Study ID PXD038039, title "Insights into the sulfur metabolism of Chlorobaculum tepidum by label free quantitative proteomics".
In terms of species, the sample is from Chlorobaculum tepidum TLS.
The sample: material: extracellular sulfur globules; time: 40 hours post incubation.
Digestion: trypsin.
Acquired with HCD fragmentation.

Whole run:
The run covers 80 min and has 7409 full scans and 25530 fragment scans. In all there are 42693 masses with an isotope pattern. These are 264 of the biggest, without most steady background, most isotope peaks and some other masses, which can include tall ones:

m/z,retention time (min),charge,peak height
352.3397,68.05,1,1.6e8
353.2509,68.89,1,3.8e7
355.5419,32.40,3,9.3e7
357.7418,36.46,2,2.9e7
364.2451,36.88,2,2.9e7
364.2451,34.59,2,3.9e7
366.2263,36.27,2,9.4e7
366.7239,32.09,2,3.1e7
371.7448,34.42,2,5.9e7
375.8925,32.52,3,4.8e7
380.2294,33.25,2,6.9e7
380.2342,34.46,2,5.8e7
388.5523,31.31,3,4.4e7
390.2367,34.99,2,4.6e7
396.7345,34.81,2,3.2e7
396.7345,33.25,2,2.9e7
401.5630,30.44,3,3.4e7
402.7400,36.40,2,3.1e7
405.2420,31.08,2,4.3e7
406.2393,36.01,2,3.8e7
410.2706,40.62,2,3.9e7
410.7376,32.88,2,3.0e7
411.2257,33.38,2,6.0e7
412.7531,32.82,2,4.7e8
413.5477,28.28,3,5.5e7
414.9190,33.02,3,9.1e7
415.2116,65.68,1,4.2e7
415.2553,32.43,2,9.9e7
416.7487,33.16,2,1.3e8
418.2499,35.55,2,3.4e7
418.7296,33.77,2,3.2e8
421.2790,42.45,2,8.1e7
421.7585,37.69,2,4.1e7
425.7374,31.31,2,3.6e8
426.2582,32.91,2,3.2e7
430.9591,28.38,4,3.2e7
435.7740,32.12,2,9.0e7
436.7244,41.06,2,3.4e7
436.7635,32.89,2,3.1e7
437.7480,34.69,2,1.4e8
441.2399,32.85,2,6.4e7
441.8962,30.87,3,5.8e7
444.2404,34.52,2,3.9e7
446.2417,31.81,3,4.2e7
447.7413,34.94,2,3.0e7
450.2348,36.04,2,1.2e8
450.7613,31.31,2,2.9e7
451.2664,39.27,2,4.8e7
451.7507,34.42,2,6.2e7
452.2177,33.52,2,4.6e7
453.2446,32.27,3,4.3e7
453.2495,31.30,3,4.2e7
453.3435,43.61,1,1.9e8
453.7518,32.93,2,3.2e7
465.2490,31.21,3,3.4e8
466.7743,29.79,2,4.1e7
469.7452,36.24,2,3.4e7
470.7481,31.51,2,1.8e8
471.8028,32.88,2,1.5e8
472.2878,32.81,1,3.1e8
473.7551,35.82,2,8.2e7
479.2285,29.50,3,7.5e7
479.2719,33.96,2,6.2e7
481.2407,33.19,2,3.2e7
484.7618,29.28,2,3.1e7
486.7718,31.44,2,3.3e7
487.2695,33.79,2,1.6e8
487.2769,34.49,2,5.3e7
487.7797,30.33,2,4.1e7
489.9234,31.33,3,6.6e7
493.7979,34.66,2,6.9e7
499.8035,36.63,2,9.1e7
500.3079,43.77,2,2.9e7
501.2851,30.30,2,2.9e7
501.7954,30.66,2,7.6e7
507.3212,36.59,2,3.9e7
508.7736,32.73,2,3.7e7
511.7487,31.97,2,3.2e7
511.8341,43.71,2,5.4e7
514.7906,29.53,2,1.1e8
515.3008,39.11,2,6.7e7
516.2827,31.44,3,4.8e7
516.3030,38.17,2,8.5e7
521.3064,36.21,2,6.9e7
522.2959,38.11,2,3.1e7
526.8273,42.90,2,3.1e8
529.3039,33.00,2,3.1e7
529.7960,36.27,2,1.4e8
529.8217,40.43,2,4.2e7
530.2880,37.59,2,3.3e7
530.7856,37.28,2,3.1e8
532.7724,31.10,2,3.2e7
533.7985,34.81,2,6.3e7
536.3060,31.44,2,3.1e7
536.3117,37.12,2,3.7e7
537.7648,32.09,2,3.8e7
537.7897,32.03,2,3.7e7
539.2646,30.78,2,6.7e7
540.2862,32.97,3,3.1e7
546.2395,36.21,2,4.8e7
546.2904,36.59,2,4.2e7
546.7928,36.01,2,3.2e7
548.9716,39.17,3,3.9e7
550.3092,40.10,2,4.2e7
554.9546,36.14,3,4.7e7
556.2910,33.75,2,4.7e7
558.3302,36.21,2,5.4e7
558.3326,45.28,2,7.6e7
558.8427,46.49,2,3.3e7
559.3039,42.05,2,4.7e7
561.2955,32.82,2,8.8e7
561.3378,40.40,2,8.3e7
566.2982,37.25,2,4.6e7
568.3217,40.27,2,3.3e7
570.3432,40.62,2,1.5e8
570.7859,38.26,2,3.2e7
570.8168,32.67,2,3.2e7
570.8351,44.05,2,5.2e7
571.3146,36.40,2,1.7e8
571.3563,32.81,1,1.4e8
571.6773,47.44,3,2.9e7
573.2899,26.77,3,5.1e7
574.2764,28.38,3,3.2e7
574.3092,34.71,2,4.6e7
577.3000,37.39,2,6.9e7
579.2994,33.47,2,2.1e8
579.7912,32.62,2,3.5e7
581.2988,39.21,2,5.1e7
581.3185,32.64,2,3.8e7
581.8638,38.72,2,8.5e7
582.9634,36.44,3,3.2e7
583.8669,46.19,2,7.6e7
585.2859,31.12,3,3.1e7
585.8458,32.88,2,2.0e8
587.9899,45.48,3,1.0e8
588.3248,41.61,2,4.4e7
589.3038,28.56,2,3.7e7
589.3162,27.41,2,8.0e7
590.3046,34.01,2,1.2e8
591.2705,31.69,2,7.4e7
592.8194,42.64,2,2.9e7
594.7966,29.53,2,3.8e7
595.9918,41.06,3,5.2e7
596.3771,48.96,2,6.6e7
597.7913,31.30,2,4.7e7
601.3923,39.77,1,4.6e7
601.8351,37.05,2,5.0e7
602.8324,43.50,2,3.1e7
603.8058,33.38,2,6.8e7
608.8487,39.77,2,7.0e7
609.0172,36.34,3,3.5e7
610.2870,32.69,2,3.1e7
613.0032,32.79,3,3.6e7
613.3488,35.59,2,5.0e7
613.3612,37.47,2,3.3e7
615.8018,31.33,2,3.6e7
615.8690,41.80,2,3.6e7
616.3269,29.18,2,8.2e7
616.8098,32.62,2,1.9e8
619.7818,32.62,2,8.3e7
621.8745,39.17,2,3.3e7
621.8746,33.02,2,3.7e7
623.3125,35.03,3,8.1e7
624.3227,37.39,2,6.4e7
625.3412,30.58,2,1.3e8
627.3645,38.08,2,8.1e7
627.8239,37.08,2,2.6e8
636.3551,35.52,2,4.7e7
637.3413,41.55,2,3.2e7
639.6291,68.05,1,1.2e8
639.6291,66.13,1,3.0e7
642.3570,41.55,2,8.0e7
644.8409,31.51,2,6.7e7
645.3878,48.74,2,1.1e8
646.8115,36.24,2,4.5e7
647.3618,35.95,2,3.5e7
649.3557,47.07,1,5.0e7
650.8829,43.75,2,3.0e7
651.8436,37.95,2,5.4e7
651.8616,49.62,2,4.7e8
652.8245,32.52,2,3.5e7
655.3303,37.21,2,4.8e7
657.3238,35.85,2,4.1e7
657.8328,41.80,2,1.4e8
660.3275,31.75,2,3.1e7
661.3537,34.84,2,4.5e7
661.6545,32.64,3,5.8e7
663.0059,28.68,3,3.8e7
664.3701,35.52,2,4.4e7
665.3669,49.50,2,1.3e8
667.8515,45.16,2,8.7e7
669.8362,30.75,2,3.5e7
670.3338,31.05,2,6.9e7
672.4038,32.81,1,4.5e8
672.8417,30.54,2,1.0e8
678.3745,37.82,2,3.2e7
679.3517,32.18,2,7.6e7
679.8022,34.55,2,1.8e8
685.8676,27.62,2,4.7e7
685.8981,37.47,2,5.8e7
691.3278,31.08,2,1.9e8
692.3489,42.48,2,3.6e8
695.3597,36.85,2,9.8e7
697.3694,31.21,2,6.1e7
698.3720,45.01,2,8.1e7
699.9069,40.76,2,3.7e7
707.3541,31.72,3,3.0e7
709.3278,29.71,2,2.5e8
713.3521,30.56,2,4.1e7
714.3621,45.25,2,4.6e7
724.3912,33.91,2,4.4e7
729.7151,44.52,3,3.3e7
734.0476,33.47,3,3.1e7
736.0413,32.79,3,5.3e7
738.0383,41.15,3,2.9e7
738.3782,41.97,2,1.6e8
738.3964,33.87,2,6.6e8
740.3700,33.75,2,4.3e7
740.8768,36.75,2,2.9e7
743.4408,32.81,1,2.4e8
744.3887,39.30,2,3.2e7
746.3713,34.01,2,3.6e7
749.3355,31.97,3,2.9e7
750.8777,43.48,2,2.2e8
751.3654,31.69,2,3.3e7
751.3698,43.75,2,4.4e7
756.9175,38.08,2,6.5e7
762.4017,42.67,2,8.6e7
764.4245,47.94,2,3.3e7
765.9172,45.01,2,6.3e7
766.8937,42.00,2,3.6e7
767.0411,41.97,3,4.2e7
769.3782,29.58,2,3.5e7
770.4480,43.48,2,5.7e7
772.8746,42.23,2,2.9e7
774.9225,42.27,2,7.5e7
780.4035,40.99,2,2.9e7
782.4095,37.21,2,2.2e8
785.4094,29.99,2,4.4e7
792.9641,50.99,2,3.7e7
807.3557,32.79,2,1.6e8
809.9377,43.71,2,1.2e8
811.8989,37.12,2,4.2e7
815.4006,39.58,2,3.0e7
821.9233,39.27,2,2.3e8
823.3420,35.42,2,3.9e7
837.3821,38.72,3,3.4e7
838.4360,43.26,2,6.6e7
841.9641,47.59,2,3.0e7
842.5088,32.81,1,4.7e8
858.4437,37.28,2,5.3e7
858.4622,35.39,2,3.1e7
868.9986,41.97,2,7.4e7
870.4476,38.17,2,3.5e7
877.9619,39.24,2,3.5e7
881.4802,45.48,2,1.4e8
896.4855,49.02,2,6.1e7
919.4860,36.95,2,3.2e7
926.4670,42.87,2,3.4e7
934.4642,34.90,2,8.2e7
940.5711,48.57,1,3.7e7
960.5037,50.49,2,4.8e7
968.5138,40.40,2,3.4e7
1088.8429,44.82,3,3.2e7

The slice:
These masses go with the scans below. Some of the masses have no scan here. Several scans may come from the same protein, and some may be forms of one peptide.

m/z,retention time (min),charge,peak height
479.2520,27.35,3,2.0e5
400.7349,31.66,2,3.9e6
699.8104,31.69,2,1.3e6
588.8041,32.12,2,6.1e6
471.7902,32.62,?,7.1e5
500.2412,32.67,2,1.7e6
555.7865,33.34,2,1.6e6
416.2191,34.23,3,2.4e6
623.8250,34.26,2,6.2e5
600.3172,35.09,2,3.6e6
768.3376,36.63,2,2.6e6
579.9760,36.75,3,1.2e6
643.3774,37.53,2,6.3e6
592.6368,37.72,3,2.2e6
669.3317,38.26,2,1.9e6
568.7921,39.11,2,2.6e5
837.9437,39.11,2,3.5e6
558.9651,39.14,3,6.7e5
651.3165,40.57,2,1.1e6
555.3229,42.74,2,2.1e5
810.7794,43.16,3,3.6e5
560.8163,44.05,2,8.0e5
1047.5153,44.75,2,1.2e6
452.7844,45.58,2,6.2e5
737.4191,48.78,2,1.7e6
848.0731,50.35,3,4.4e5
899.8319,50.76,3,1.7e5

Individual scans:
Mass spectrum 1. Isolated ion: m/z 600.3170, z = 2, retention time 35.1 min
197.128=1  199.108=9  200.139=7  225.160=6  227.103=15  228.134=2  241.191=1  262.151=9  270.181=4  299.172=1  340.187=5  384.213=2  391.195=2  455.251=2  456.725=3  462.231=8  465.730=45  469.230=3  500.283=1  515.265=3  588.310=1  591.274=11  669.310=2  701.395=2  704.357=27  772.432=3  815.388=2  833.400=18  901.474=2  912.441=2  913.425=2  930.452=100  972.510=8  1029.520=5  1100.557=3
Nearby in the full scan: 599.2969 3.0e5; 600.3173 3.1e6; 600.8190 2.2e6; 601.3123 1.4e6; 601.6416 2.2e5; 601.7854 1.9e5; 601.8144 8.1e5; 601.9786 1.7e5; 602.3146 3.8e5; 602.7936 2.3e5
Top candidate: VAVPELEAESR
Chance of being right: 99%
From: Glutamate synthase, small subunit, putative (CT0282, Q8KFP0)
Ions assigned: 197.128 int VP, 199.108 int PE-CO, 227.103 int PE, 262.151 y2, 270.181 b3, 340.187 int PEL, 391.195 y3, 456.725 y8-H2O++, 462.231 y4, 465.730 y8++, 469.230 int PELE, 515.265 y9++, 591.274 y5, 669.310 int PELEAE, 704.357 y6, 815.388 y7-H2O, 833.400 y7, 912.441 y8-H2O, 913.425 y8-NH3, 930.452 y8, 1029.520 y9, 1100.557 y10

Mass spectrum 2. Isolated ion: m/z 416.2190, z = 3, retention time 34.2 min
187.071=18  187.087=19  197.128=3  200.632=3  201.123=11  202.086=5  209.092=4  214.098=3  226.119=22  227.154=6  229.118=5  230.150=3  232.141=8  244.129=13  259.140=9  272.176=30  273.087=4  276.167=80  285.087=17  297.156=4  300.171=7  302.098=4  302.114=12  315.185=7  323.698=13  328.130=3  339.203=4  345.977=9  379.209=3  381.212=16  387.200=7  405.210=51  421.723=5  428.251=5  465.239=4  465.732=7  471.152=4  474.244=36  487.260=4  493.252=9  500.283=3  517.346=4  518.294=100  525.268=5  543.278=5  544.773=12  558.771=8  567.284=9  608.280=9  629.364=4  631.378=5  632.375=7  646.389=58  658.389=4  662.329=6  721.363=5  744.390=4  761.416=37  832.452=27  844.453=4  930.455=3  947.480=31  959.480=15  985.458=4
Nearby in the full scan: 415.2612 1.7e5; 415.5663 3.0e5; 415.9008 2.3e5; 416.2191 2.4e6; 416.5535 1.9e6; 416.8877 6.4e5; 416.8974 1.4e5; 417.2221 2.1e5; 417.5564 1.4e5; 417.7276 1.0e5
Top candidate: LWDADKLETR
Chance of being right: 99%
From: Aspartyl/glutamyl-tRNA(Asn/Gln) amidotransferase subunit B (gatB, Q8KAE8)
Ions assigned: 187.071 int DA, 244.129 int DK, 259.140 y2-NH3, 272.176 a2, 276.167 y2, 300.171 b2, 302.098 int DAD, 302.114 int WD, 315.185 y5-NH3++, 323.698 y5++, 381.212 y6++, 387.200 a3, 405.210 y3, 421.723 b7++, 465.239 y8-H2O++, 465.732 y8-NH3++, 474.244 y8++, 500.283 y4-H2O, 518.294 y4, 558.771 y9-NH3++, 567.284 y9++, 629.364 y5-NH3, 646.389 y5, 744.390 y6-NH3, 761.416 y6, 832.452 y7, 930.455 y8-NH3, 947.480 y8
Likely interfering peptide: TKTPVLDNFGR, 3+, precursor 416.56. Ions: 230.150 b2, 232.141 y2, 379.209 y3, 428.251 b4, 493.252 y4, 608.280 y5, 721.363 y6

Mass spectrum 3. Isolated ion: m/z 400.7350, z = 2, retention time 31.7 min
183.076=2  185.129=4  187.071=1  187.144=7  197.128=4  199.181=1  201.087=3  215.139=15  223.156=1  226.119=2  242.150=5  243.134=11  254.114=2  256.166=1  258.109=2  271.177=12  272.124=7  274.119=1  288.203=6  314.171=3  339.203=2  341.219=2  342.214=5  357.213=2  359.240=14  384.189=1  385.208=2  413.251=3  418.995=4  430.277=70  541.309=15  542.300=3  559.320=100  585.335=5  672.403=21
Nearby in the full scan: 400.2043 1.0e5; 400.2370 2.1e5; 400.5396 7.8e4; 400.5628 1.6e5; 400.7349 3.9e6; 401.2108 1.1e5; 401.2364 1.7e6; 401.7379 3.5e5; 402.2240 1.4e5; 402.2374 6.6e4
Top candidate: GAIEAAIR
Chance of being right: 99%
From: Aspartyl/glutamyl-tRNA(Asn/Gln) amidotransferase subunit B (gatB, Q8KAE8)
Ions assigned: 183.076 int EA-H2O, 185.129 int AI, 201.087 int EA, 215.139 int IE-CO, 242.150 b3, 243.134 int IE, 254.114 int EAA-H2O, 256.166 int AAI, 271.177 y2-NH3, 272.124 int EAA, 288.203 y2, 314.171 int AIE, 342.214 y3-NH3, 359.240 y3, 385.208 int AIEA, 413.251 y4-NH3, 430.277 y4, 541.309 y5-H2O, 559.320 y5, 672.403 y6

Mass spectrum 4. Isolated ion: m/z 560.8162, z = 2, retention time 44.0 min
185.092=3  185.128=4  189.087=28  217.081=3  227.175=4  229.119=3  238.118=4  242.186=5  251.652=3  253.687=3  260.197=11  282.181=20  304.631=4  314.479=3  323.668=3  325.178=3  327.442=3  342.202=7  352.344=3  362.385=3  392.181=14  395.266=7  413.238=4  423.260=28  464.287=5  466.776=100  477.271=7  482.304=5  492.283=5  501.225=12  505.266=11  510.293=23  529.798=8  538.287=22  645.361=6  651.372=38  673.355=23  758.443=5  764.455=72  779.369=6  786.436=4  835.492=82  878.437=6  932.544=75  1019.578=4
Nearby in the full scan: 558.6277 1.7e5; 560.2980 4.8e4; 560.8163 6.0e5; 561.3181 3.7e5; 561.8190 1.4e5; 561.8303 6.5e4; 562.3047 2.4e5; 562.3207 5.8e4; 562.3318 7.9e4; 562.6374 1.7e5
Top candidate: TSPALLDYLK
Chance of being right: 99%
From: Oxidoreductase, short-chain dehydrogenase/reductase family (CT1774, Q8KBL2)
Ions assigned: 185.092 int SP, 185.128 int AL, 189.087 b2, 227.175 int LL, 229.119 int LD, 242.186 y2-H2O, 260.197 y2, 282.181 int PAL, 342.202 int LLD, 392.181 int LDY, 395.266 int PALL, 413.238 int ALLD, 423.260 y3, 466.776 y8++, 505.266 int LLDY, 510.293 y9++, 538.287 y4, 651.372 y5, 673.355 int PALLDY, 764.455 y6, 835.492 y7, 932.544 y8, 1019.578 y9

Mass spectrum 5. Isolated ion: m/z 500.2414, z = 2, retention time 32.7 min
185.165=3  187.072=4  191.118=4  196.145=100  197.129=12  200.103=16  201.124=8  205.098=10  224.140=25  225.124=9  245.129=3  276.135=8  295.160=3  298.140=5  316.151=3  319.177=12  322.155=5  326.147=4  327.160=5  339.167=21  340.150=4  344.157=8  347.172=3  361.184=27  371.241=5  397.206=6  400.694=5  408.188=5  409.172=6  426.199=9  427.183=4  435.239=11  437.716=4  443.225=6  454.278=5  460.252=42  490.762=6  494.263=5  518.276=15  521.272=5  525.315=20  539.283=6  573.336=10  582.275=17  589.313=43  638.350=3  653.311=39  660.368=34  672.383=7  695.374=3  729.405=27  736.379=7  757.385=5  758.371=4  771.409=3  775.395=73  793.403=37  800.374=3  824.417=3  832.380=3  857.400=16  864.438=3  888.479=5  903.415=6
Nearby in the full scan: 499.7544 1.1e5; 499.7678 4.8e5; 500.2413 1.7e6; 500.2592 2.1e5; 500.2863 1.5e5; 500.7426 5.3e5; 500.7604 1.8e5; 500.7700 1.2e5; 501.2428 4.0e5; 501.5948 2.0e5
Top candidate: AAGFAM(+15.99)LM(+15.99)R
Chance of being right: 90%
From: NADH-quinone oxidoreductase subunit N (ndhB, Q8KEB3)
Ions assigned: 200.103 b3, 295.160 y5-CH4SO++, 319.177 a4, 322.155 y2, 327.160 y5++, 347.172 b4, 371.241 y3-CH4SO, 400.694 y6++, 435.239 y3, 518.276 y4-CH4SO, 582.275 y4, 589.313 y5-CH4SO, 653.311 y5, 736.379 y6-CH4SO, 793.403 y7-CH4SO, 800.374 y6, 857.400 y7, 864.438 y8-CH4SO

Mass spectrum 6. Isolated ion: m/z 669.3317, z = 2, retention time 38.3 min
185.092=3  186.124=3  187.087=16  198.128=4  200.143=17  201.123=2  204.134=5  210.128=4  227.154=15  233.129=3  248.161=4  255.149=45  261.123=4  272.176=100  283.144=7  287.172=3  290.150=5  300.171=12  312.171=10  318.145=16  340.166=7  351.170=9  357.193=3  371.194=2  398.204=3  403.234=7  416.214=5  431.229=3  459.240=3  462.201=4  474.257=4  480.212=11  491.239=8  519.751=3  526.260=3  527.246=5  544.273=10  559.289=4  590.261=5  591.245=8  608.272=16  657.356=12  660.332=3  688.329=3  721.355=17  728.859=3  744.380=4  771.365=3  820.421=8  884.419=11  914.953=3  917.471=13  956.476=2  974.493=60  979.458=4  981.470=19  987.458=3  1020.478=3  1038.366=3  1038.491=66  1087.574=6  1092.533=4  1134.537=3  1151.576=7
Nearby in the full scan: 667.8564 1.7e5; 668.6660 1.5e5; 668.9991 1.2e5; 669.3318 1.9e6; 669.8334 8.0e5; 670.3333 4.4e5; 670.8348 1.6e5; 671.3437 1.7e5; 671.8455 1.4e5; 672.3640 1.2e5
Top candidate: WIGPYIQEM(+15.99)GK
Chance of being right: 99%
From: UDP-N-acetylglucosamine--N-acetylmuramyl-(pentapeptide) pyrophosphoryl-undecaprenol N-acetylglucosamine transferase (murG, Q8KGD4)
Ions assigned: 186.124 y2-H2O, 204.134 y2, 233.129 int PY-CO, 261.123 int PY, 272.176 a2, 287.172 y3-CH4SO, 300.171 b2, 318.145 int GPY, 351.170 y3, 357.193 b3, 371.194 int IQE, 416.214 y4-CH4SO, 431.229 int IGPY, 459.240 y8-CH4SO++, 462.201 y4-H2O, 480.212 y4, 491.239 y8++, 519.751 y9++, 544.273 y5-CH4SO, 590.261 y5-H2O, 591.245 y5-NH3, 608.272 y5, 657.356 y6-CH4SO, 660.332 precursor-H2O++, 721.355 y6, 820.421 y7-CH4SO, 884.419 y7, 917.471 y8-CH4SO, 974.493 y9-CH4SO, 981.470 y8, 1020.478 y9-H2O, 1038.491 y9, 1087.574 y10-CH4SO, 1134.537 b9, 1151.576 y10

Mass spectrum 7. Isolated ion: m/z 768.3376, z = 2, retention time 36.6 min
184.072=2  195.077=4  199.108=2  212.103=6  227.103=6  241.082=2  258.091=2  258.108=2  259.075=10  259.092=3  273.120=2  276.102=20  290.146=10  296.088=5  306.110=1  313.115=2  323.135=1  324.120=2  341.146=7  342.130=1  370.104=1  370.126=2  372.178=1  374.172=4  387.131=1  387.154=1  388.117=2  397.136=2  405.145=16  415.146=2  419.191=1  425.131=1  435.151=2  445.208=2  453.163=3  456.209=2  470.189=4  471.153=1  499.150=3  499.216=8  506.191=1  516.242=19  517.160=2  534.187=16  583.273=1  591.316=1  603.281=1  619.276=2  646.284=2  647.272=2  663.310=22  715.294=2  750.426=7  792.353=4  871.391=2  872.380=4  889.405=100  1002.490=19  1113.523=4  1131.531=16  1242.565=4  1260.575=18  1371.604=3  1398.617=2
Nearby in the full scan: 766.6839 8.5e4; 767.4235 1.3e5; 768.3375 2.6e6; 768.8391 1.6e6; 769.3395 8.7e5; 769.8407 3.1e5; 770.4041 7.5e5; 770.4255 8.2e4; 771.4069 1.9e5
Top candidate: M(+15.99)QEELPEFPEDR
Chance of being right: 99%
From: Aspartyl/glutamyl-tRNA(Asn/Gln) amidotransferase subunit B (gatB, Q8KAE8)
Ions assigned: 199.108 int PE-CO, 212.103 b2-CH4SO, 227.103 int PE, 241.082 int EE-H2O, 258.091 b2-H2O, 258.108 int QE, 259.075 b2-NH3, 259.092 int EE, 273.120 y2-NH3, 276.102 b2, 290.146 y2, 324.120 int PED-H2O, 341.146 b3-CH4SO, 342.130 int PED, 372.178 int EEL, 374.172 int PEF, 387.131 b3-H2O, 387.154 int QEE, 388.117 b3-NH3, 405.145 b3, 419.191 y3, 445.208 y7++, 470.189 b4-CH4SO, 499.216 y4-NH3, 506.191 a4, 516.242 y4, 517.160 b4-NH3, 534.187 b4, 583.273 b5-CH4SO, 619.276 a5, 646.284 y5-NH3, 647.272 b5, 663.310 y5, 715.294 int PEFPED, 792.353 y6, 871.391 y7-H2O, 872.380 y7-NH3, 889.405 y7, 1002.490 y8, 1113.523 y9-H2O, 1131.531 y9, 1242.565 y10-H2O, 1260.575 y10, 1371.604 y11-NH3

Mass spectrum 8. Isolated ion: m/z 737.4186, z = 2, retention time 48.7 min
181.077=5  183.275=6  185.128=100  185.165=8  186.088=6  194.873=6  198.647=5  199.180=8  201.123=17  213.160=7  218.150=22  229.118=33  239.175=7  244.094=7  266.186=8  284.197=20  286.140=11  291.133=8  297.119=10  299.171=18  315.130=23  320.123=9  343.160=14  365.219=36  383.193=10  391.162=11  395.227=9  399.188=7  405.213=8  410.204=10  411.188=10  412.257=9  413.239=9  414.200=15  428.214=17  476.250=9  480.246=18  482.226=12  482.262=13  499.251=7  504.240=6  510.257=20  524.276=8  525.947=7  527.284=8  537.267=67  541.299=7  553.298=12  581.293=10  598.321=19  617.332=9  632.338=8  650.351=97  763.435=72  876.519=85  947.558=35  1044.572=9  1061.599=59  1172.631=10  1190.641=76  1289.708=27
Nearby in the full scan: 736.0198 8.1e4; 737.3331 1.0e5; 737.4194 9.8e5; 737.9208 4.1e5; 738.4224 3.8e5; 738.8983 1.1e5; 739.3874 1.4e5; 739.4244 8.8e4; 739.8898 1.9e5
Top candidate: ALVENALILGDFAK
Chance of being right: 99%
From: UDP-N-acetylglucosamine--N-acetylmuramyl-(pentapeptide) pyrophosphoryl-undecaprenol N-acetylglucosamine transferase (murG, Q8KGD4)
Ions assigned: 185.128 b2, 185.165 int LV-CO, 186.088 int NA, 201.123 y2-NH3, 213.160 int LV, 218.150 y2, 229.118 int VE, 244.094 int EN, 266.186 b3-H2O, 284.197 b3, 286.140 int LGD, 297.119 int ENA-H2O, 299.171 int NAL, 315.130 int ENA, 320.123 int GDF, 343.160 int VEN, 365.219 y3, 391.162 int GDFA, 395.227 b4-H2O, 412.257 int NALI, 413.239 b4, 414.200 int VENA, 428.214 int ENAL, 480.246 y4, 510.257 b5-NH3, 527.284 b5, 537.267 y5, 581.293 b6-NH3, 598.321 b6, 632.338 y6-H2O, 650.351 y6, 763.435 y7, 876.519 y8, 947.558 y9, 1044.572 y10-NH3, 1061.599 y10, 1172.631 y11-H2O, 1190.641 y11, 1289.708 y12

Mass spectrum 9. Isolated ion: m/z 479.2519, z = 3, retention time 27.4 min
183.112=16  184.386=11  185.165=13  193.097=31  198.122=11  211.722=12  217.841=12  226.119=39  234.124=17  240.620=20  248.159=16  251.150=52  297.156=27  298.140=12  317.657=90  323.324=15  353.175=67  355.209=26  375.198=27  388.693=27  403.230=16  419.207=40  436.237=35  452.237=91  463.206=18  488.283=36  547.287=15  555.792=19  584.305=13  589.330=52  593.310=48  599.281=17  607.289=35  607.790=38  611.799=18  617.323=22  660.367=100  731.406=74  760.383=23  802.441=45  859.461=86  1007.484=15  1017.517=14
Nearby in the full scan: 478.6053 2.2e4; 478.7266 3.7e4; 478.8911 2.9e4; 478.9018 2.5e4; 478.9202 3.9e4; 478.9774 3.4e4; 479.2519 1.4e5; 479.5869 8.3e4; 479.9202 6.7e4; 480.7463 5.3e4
Top candidate: REGHPGAAATLAER
Chance of being right: 99%
From: UDP-N-acetylglucosamine--N-acetylmuramyl-(pentapeptide) pyrophosphoryl-undecaprenol N-acetylglucosamine transferase (murG, Q8KGD4)
Ions assigned: 226.119 int PGA, 240.620 b4++, 297.156 int PGAA, 317.657 b6++, 353.175 b7++, 375.198 y3, 388.693 b8++, 463.206 b4-NH3, 488.283 y4, 547.287 y11++, 589.330 y5, 660.367 y6, 731.406 y7, 802.441 y8, 859.461 y9

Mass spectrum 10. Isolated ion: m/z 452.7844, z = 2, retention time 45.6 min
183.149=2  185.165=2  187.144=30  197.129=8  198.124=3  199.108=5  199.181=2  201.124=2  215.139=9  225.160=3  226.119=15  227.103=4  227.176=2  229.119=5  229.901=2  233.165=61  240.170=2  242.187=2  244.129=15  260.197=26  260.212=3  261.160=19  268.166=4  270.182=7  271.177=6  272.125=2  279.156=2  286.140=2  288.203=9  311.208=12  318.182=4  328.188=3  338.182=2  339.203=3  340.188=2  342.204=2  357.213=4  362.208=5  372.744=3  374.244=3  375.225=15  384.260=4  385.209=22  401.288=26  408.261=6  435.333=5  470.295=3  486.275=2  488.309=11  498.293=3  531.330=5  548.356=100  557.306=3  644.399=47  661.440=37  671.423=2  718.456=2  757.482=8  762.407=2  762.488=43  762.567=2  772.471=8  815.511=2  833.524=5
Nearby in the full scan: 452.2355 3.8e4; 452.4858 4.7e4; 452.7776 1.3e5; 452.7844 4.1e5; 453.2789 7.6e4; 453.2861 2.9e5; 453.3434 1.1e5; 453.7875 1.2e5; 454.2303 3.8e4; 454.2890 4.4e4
Top candidate: AATLFLLR
Chance of being right: 99%
From: Oxidoreductase, short-chain dehydrogenase/reductase family (CT1774, Q8KBL2)
Ions assigned: 187.144 int TL-CO, 197.129 int TL-H2O, 199.181 int LL-CO, 215.139 int TL, 226.119 b3-H2O, 227.176 int LL, 244.129 b3, 271.177 y2-NH3, 288.203 y2, 339.203 b4-H2O, 357.213 b4, 362.208 int TLF, 372.744 y6-H2O++, 374.244 int LFL, 384.260 y3-NH3, 401.288 y3, 408.261 y7-H2O++, 486.275 b5-H2O, 531.330 y4-NH3, 548.356 y4, 661.440 y5, 762.488 y6, 815.511 y7-H2O, 833.524 y7
Likely interfering peptide: FLGVIDLK, 2+, precursor 452.78. Ions: 260.197 y2, 261.160 b2, 318.182 b3, 375.225 y3, 488.309 y4, 644.399 y6, 757.482 y7

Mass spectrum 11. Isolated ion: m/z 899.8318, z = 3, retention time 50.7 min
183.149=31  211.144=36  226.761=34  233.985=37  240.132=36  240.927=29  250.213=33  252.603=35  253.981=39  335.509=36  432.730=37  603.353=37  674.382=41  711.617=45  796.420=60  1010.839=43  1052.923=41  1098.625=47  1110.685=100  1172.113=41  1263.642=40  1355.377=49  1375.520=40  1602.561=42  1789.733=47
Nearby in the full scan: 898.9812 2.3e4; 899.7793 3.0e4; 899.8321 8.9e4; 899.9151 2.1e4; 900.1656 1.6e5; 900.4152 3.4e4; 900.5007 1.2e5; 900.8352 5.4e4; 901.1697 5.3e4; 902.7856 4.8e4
Top candidate: KEQPDVVVGTGGYVSAPLLLAAQLSGK
Chance of being right: 60%
From: UDP-N-acetylglucosamine--N-acetylmuramyl-(pentapeptide) pyrophosphoryl-undecaprenol N-acetylglucosamine transferase (murG, Q8KGD4), if the peptide is right
Ions assigned: 240.132 b2-H2O, 603.353 y6, 674.382 y7, 796.420 b7, 1110.685 y11

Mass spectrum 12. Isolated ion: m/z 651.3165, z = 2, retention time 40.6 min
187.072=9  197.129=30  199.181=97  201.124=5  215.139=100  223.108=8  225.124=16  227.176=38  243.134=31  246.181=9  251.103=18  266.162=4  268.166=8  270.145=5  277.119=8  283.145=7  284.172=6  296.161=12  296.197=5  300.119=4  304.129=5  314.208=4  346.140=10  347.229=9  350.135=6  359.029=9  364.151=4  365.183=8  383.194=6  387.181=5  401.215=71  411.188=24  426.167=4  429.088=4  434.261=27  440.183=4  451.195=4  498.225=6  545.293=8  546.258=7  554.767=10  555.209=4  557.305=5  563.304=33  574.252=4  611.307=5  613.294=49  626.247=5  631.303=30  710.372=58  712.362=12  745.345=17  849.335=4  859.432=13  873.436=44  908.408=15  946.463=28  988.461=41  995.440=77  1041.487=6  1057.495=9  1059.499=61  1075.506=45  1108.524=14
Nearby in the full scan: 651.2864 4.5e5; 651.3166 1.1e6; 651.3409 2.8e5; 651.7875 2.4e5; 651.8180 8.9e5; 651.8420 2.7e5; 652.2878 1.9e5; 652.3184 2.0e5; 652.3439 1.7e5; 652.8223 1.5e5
Top candidate: ELADYFESTVK
Chance of being right: 99%
From: Aspartyl/glutamyl-tRNA(Asn/Gln) amidotransferase subunit B (gatB, Q8KAE8)
Ions assigned: 215.139 a2, 225.124 b2-H2O, 243.134 b2, 246.181 y2, 296.161 b3-H2O, 346.140 int FES-H2O, 347.229 y3, 350.135 int ADY, 364.151 int FES, 411.188 b4-H2O, 426.167 int DYF, 434.261 y4, 440.183 int YFE, 545.293 y5-H2O, 555.209 int DYFE, 563.304 y5, 574.252 b5-H2O, 710.372 y6, 873.436 y7, 988.461 y8, 1041.487 y9-H2O, 1059.499 y9

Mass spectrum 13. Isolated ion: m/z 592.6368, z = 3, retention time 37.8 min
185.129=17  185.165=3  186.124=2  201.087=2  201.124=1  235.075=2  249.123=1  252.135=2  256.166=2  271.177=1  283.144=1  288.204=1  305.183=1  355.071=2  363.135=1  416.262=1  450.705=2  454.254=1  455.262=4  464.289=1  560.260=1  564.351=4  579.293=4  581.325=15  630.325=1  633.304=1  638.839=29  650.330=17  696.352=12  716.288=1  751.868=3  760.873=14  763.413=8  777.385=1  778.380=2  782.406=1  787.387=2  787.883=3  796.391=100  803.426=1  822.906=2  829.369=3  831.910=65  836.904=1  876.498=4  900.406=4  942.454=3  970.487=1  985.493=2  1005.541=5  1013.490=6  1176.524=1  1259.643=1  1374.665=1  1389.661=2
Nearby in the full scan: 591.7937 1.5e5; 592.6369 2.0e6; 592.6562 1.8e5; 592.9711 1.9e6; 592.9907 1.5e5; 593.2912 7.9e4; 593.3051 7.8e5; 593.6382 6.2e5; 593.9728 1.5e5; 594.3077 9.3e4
Top candidate: ASGVNLASVDAGDFTPVR
Chance of being right: 60%
From: Oxidoreductase, short-chain dehydrogenase/reductase family (CT1774, Q8KBL2), if the peptide is right
Ions assigned: 186.124 y3++, 455.262 y4-NH3, 782.406 b9-NH3, 985.493 b11

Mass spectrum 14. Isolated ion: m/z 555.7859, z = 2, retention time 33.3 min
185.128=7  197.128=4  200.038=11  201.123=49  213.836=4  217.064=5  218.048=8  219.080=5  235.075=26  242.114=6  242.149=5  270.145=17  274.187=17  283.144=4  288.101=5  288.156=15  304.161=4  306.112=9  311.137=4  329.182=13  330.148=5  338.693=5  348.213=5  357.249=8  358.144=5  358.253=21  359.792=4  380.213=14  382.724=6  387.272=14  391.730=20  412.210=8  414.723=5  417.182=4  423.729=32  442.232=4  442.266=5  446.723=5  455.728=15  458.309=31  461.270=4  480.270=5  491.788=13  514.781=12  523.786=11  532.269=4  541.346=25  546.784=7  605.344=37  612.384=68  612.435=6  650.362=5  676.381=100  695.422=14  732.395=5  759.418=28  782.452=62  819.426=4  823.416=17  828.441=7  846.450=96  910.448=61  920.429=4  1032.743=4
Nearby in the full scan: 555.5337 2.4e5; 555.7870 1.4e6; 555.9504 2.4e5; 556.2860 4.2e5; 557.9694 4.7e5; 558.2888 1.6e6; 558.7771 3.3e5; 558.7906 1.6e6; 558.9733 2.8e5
Top candidate: SLSM(+15.99)AM(+15.99)ALVR
Chance of being right: 99%
From: UDP-N-acetylglucosamine--N-acetylmuramyl-(pentapeptide) pyrophosphoryl-undecaprenol N-acetylglucosamine transferase (murG, Q8KGD4)
Ions assigned: 201.123 b2, 270.145 b3-H2O, 274.187 y2, 288.101 int SM(+15.99)A-H2O, 288.156 b3, 306.112 int SM(+15.99)A, 338.693 y6++, 380.213 y7-CH4SO++, 387.272 y3, 412.210 y7++, 417.182 b4-H2O, 423.729 y8-CH4SO++, 442.232 b5-CH4SO, 446.723 y8-H2O++, 455.728 y8++, 458.309 y4, 523.786 precursor-CH4SO++, 541.346 y5-CH4SO, 546.784 precursor-H2O++, 605.344 y5, 612.384 y6-CH4SO, 676.381 y6, 759.418 y7-CH4SO, 823.416 y7, 846.450 y8-CH4SO, 910.448 y8

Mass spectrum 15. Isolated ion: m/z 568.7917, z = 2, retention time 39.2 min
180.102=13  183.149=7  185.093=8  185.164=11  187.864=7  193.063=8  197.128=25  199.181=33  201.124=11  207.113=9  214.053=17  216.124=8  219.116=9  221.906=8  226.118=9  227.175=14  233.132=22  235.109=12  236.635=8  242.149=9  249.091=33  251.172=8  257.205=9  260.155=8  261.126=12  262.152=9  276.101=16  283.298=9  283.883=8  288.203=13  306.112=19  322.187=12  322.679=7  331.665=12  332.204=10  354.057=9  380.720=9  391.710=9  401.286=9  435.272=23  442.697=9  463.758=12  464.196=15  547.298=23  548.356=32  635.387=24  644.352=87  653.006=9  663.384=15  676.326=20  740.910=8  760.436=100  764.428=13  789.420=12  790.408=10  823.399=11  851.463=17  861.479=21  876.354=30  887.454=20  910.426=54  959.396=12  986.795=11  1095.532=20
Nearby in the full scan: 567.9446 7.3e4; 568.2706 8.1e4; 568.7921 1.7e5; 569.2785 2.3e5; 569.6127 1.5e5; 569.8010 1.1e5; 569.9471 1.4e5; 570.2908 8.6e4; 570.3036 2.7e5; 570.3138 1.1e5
Top candidate: GAM(+15.99)TPDFIIR
Chance of being right: 99%
From: Oxidoreductase, short-chain dehydrogenase/reductase family (CT1774, Q8KBL2)
Ions assigned: 276.101 b3, 288.203 y2, 380.720 y6++, 401.286 y3, 548.356 y4, 663.384 y5, 760.436 y6, 861.479 y7

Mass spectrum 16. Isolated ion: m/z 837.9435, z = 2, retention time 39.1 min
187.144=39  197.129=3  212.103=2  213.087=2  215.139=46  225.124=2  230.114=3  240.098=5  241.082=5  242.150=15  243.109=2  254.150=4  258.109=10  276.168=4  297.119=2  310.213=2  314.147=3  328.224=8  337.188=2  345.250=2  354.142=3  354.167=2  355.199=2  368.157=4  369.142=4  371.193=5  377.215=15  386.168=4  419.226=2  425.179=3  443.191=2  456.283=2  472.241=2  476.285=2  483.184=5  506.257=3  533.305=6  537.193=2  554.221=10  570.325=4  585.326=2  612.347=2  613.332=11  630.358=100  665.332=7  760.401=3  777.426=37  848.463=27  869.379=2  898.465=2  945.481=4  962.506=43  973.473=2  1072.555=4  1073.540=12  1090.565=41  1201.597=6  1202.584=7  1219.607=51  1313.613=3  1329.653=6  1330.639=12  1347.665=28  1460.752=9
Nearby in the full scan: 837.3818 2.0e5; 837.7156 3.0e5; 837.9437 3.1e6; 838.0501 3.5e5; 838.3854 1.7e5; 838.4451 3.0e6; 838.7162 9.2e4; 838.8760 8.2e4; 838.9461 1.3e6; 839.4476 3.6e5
Top candidate: TLIQEQNAFPGVTTR
Chance of being right: 99%
From: UDP-N-acetylglucosamine--N-acetylmuramyl-(pentapeptide) pyrophosphoryl-undecaprenol N-acetylglucosamine transferase (murG, Q8KGD4)
Ions assigned: 187.144 a2, 197.129 b2-H2O, 215.139 b2, 230.114 int QE-CO, 240.098 int QE-H2O, 242.150 int IQ, 243.109 int QN, 254.150 int PGV, 258.109 int QE, 276.168 y2, 310.213 b3-H2O, 314.147 int QNA, 328.224 b3, 355.199 int PGVT, 368.157 int QEQ-H2O, 371.193 int IQE, 377.215 y3, 386.168 int QEQ, 443.191 int EQNA, 456.283 b4, 476.285 y4, 533.305 y5, 585.326 b5, 612.347 y6-H2O, 613.332 y6-NH3, 630.358 y6, 665.332 y12-H2O++, 760.401 y7-NH3, 777.426 y7, 848.463 y8, 898.465 b8, 945.481 y9-NH3, 962.506 y9, 1072.555 y10-H2O, 1073.540 y10-NH3, 1090.565 y10, 1201.597 y11-H2O, 1202.584 y11-NH3, 1219.607 y11, 1329.653 y12-H2O, 1330.639 y12-NH3, 1347.665 y12, 1460.752 y13

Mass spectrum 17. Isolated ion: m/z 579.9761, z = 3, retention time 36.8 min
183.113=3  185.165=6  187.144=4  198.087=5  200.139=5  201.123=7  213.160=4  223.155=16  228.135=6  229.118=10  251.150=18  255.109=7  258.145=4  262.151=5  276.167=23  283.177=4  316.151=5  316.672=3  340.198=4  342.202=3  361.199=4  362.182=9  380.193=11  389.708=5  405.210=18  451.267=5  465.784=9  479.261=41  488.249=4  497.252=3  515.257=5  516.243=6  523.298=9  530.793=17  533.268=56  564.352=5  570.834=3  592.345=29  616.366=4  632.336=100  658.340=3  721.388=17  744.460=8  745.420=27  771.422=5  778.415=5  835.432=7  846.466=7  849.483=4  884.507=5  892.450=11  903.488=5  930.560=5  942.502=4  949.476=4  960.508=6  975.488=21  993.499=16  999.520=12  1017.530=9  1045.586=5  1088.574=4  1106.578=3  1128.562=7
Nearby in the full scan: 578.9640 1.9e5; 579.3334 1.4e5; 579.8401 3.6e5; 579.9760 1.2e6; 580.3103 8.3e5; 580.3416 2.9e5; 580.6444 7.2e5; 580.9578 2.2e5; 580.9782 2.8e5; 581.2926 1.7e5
Top candidate: HIEVIEGGGTIVQETR
Chance of being right: 99%
From: Aspartyl/glutamyl-tRNA(Asn/Gln) amidotransferase subunit B (gatB, Q8KAE8)
Ions assigned: 185.165 int VI-CO, 200.139 int VQ-CO, 201.123 int EV-CO, 213.160 int VI, 223.155 a2, 228.135 int VQ, 229.118 int EV, 251.150 b2, 276.167 y2, 316.672 y5++, 342.202 int IEV, 361.199 b6++, 362.182 b3-H2O, 380.193 b3, 389.708 b7++, 405.210 y3, 451.267 a4, 479.261 b4, 488.249 b10-H2O++, 497.252 b10++, 515.257 y4-H2O, 516.243 y4-NH3, 533.268 y4, 564.352 a5, 592.345 b5, 632.336 y5, 721.388 b6, 745.420 y6, 778.415 b7, 835.432 b8, 846.466 y7, 892.450 b9, 903.488 y8, 942.502 y9-H2O, 960.508 y9, 975.488 b10-H2O, 993.499 b10, 999.520 y10-H2O, 1017.530 y10, 1088.574 b11-H2O, 1106.578 b11, 1128.562 y11-H2O

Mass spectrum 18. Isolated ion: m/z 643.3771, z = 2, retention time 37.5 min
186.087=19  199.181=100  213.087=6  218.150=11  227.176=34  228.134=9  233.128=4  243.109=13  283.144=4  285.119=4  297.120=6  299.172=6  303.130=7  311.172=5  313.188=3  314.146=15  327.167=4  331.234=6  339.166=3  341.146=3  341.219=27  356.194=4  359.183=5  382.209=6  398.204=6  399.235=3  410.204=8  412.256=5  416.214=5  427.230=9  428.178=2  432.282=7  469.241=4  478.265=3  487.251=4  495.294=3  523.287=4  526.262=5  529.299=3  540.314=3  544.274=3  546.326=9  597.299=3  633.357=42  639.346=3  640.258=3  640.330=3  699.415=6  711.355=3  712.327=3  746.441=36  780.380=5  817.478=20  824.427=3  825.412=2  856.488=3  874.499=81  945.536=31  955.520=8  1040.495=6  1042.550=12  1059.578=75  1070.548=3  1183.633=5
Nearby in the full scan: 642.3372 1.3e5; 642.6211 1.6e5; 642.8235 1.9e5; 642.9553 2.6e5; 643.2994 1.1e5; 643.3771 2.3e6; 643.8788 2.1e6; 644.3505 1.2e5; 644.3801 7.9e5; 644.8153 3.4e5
Top candidate: LINAGAISNTIAK
Chance of being right: 99%
From: Aspartyl/glutamyl-tRNA(Asn/Gln) amidotransferase subunit B (gatB, Q8KAE8)
Ions assigned: 186.087 int NA, 199.181 a2, 218.150 y2, 227.176 b2, 228.134 int IN, 243.109 int NAG, 285.119 int SNT-H2O, 299.172 int INA, 303.130 int SNT, 313.188 int AGAI, 314.146 int NAGA, 331.234 y3, 341.219 b3, 356.194 int INAG, 412.256 b4, 416.214 int ISNT, 432.282 y4, 523.287 b6-NH3, 529.299 y5-NH3, 540.314 b6, 546.326 y5, 633.357 y6, 746.441 y7, 817.478 y8, 856.488 y9-H2O, 874.499 y9, 945.536 y10, 955.520 b10, 1042.550 y11-NH3, 1059.578 y11

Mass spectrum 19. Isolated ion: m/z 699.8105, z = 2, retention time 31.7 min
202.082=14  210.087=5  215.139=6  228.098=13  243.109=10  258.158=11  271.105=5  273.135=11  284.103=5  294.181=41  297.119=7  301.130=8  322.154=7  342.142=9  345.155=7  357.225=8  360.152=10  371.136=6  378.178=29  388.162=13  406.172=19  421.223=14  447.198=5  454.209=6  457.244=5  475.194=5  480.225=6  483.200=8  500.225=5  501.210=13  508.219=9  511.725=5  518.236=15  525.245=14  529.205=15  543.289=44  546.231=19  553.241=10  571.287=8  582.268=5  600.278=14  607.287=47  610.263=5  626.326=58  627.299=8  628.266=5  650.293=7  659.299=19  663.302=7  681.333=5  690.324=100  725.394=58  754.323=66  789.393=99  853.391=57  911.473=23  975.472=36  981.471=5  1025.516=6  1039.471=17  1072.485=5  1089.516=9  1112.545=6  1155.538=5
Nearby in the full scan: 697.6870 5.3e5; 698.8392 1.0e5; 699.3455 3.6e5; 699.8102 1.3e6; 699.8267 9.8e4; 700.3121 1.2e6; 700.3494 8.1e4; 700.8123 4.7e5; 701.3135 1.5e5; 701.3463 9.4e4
Top candidate: ASSNWVM(+15.99)GEVM(+15.99)R
Chance of being right: 99%
From: Aspartyl/glutamyl-tRNA(Asn/Gln) amidotransferase subunit B (gatB, Q8KAE8)
Ions assigned: 228.098 b3-H2O, 258.158 y2-CH4SO, 322.154 y2, 342.142 b4-H2O, 357.225 y3-CH4SO, 360.152 b4, 388.162 int SNW, 421.223 y3, 475.194 int SSNW, 511.725 y8-NH3++, 518.236 a5, 529.205 b5-NH3, 543.289 y5-CH4SO, 546.231 b5, 607.287 y5, 690.324 y6-CH4SO, 754.323 y6, 789.393 y7-CH4SO, 853.391 y7, 975.472 y8-CH4SO, 1039.471 y8, 1089.516 y9-CH4SO

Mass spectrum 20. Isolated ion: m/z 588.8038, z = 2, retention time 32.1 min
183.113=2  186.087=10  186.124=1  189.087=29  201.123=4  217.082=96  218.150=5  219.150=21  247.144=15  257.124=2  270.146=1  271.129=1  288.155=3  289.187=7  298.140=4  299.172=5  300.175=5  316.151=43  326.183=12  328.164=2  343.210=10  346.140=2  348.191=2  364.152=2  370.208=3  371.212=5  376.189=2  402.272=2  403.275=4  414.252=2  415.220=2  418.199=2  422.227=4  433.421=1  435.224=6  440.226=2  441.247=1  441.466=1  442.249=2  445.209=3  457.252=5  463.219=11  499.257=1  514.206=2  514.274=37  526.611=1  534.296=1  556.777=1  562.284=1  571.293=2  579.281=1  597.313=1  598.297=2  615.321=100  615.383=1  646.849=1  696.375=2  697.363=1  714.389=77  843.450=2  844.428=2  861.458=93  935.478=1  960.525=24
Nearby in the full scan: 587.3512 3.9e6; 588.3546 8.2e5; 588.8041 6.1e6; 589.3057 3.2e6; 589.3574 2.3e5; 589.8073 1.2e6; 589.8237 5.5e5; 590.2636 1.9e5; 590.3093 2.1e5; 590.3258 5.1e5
Top candidate: SEVFVTGNPAR
Chance of being right: 99%
From: UDP-N-acetylglucosamine--N-acetylmuramyl-(pentapeptide) pyrophosphoryl-undecaprenol N-acetylglucosamine transferase (murG, Q8KGD4)
Ions assigned: 183.113 int VT-H2O, 189.087 a2, 201.123 int VT, 217.082 b2, 219.150 int VF-CO, 247.144 int VF, 288.155 a3, 298.140 b3-H2O, 316.151 b3, 326.183 y3-NH3, 343.210 y3, 348.191 int FVT, 376.189 int EVF, 422.227 y8-H2O++, 435.224 a4, 440.226 y4-NH3, 445.209 b4-H2O, 457.252 y4, 463.219 b4, 514.274 y5, 534.296 a5, 562.284 b5, 597.313 y6-H2O, 598.297 y6-NH3, 615.321 y6, 696.375 y7-H2O, 697.363 y7-NH3, 714.389 y7, 843.450 y8-H2O, 844.428 y8-NH3, 861.458 y8, 960.525 y9

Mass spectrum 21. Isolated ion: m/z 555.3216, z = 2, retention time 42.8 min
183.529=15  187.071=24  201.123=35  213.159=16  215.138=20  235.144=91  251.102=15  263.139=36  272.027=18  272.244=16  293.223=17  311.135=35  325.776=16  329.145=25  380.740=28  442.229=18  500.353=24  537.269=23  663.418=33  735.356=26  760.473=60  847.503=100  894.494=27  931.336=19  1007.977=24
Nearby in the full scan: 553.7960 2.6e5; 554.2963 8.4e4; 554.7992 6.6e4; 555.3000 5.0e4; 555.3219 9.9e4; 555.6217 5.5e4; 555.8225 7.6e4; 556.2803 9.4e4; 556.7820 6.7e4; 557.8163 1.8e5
Top candidate: VYSPYVLLR
Chance of being right: 99%
From: CRISPR-associated helicase Cas3 (CT1971, Q8KB27)
Ions assigned: 213.159 int VL, 235.144 a2, 251.102 int YS, 263.139 b2, 380.740 y6++, 500.353 y4, 663.418 y5, 760.473 y6, 847.503 y7

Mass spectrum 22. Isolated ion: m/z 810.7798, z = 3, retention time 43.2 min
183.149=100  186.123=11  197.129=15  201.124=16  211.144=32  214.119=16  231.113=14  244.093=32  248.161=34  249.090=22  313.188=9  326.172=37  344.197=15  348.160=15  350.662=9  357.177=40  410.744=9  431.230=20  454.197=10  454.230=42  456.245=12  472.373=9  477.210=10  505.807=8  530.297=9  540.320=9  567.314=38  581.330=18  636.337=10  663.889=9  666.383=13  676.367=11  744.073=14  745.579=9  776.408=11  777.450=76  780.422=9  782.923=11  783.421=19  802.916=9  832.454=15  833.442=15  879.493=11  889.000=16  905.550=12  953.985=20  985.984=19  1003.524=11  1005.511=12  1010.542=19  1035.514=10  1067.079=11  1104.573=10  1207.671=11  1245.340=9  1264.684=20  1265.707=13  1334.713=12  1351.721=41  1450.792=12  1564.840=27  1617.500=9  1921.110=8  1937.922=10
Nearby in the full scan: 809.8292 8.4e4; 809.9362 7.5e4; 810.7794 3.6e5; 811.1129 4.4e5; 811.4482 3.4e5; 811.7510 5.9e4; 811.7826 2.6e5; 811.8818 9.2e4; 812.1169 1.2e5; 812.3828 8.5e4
Top candidate: SLPIDQLVNVSGSSQKPVYAVTK
Chance of being right: 99%
From: Peptide ABC transporter, permease protein, putative (CT1364, Q8KCP9)
Ions assigned: 201.124 b2, 248.161 y2, 313.188 int VNV, 326.172 int PID, 357.177 int IDQ, 431.230 int PVYA, 454.230 int PIDQ, 456.245 int DQLV, 530.297 int PVYAV, 567.314 int PIDQL, 581.330 y5, 636.337 b6-H2O, 666.383 int PIDQLV, 676.367 y13++, 744.073 y21+++, 777.450 y7, 782.923 y15++, 783.421 y15++ iso1, 832.454 y16++, 889.000 y17++, 905.550 y8, 1010.542 y19++, 1067.079 y20++, 1207.671 y11, 1264.684 y12, 1334.713 y13-NH3, 1351.721 y13, 1450.792 y14, 1564.840 y15

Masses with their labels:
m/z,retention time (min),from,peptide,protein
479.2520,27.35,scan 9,REGHPGAAATLAER,murG
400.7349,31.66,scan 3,GAIEAAIR,gatB
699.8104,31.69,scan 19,ASSNWVM(+15.99)GEVM(+15.99)R,gatB
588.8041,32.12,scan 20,SEVFVTGNPAR,murG
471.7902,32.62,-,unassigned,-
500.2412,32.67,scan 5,AAGFAM(+15.99)LM(+15.99)R,ndhB
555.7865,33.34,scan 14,SLSM(+15.99)AM(+15.99)ALVR,murG
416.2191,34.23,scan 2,LWDADKLETR,gatB
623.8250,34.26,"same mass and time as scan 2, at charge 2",LWDADKLETR,gatB
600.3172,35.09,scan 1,VAVPELEAESR,"Glutamate synthase, small subunit, putative (Q8KFP0)"
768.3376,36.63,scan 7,M(+15.99)QEELPEFPEDR,gatB
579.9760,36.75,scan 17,HIEVIEGGGTIVQETR,gatB
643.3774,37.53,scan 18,LINAGAISNTIAK,gatB
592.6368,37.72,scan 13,ASGVNLASVDAGDFTPVR (uncertain),"Oxidoreductase, short-chain dehydrogenase/reductase family (Q8KBL2), if the peptide is right"
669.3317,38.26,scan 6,WIGPYIQEM(+15.99)GK,murG
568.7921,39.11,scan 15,GAM(+15.99)TPDFIIR,"Oxidoreductase, short-chain dehydrogenase/reductase family (Q8KBL2)"
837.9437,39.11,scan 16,TLIQEQNAFPGVTTR,murG
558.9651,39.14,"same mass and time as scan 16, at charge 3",TLIQEQNAFPGVTTR,murG
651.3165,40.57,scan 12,ELADYFESTVK,gatB
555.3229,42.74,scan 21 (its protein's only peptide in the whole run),VYSPYVLLR,CRISPR-associated helicase Cas3 (Q8KB27) (rests on one peptide)
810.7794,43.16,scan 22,SLPIDQLVNVSGSSQKPVYAVTK,"Peptide ABC transporter, permease protein, putative (Q8KCP9)"
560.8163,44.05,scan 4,TSPALLDYLK,"Oxidoreductase, short-chain dehydrogenase/reductase family (Q8KBL2)"
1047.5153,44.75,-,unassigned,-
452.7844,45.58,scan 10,AATLFLLR,"Oxidoreductase, short-chain dehydrogenase/reductase family (Q8KBL2)"
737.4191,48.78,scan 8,ALVENALILGDFAK,murG
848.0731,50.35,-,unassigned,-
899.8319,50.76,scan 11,KEQPDVVVGTGGYVSAPLLLAAQLSGK (uncertain),"murG, if the peptide is right"

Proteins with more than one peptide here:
- Scans 2, 3, 7, 12, 17, 18 and 19: 7 peptides of Aspartyl/glutamyl-tRNA(Asn/Gln) amidotransferase subunit B (gatB, Q8KAE8). These scans cover residues 232-257, 289-300, 323-333, 340-351, 376-388 and 417-424 of its 475 residues.
- Scans 4, 10 and 15: 3 peptides of Oxidoreductase, short-chain dehydrogenase/reductase family (CT1774, Q8KBL2). These scans cover residues 285-294, 305-314 and 597-604 of its 694 residues. Scan 13 may belong here too.
- Scans 6, 8, 9, 14, 16 and 20: 6 peptides of UDP-N-acetylglucosamine--N-acetylmuramyl-(pentapeptide) pyrophosphoryl-undecaprenol N-acetylglucosamine transferase (murG, Q8KGD4). These scans cover residues 70-93, 122-136, 160-170, 245-255 and 344-357 of its 364 residues. Scan 11 may belong here too.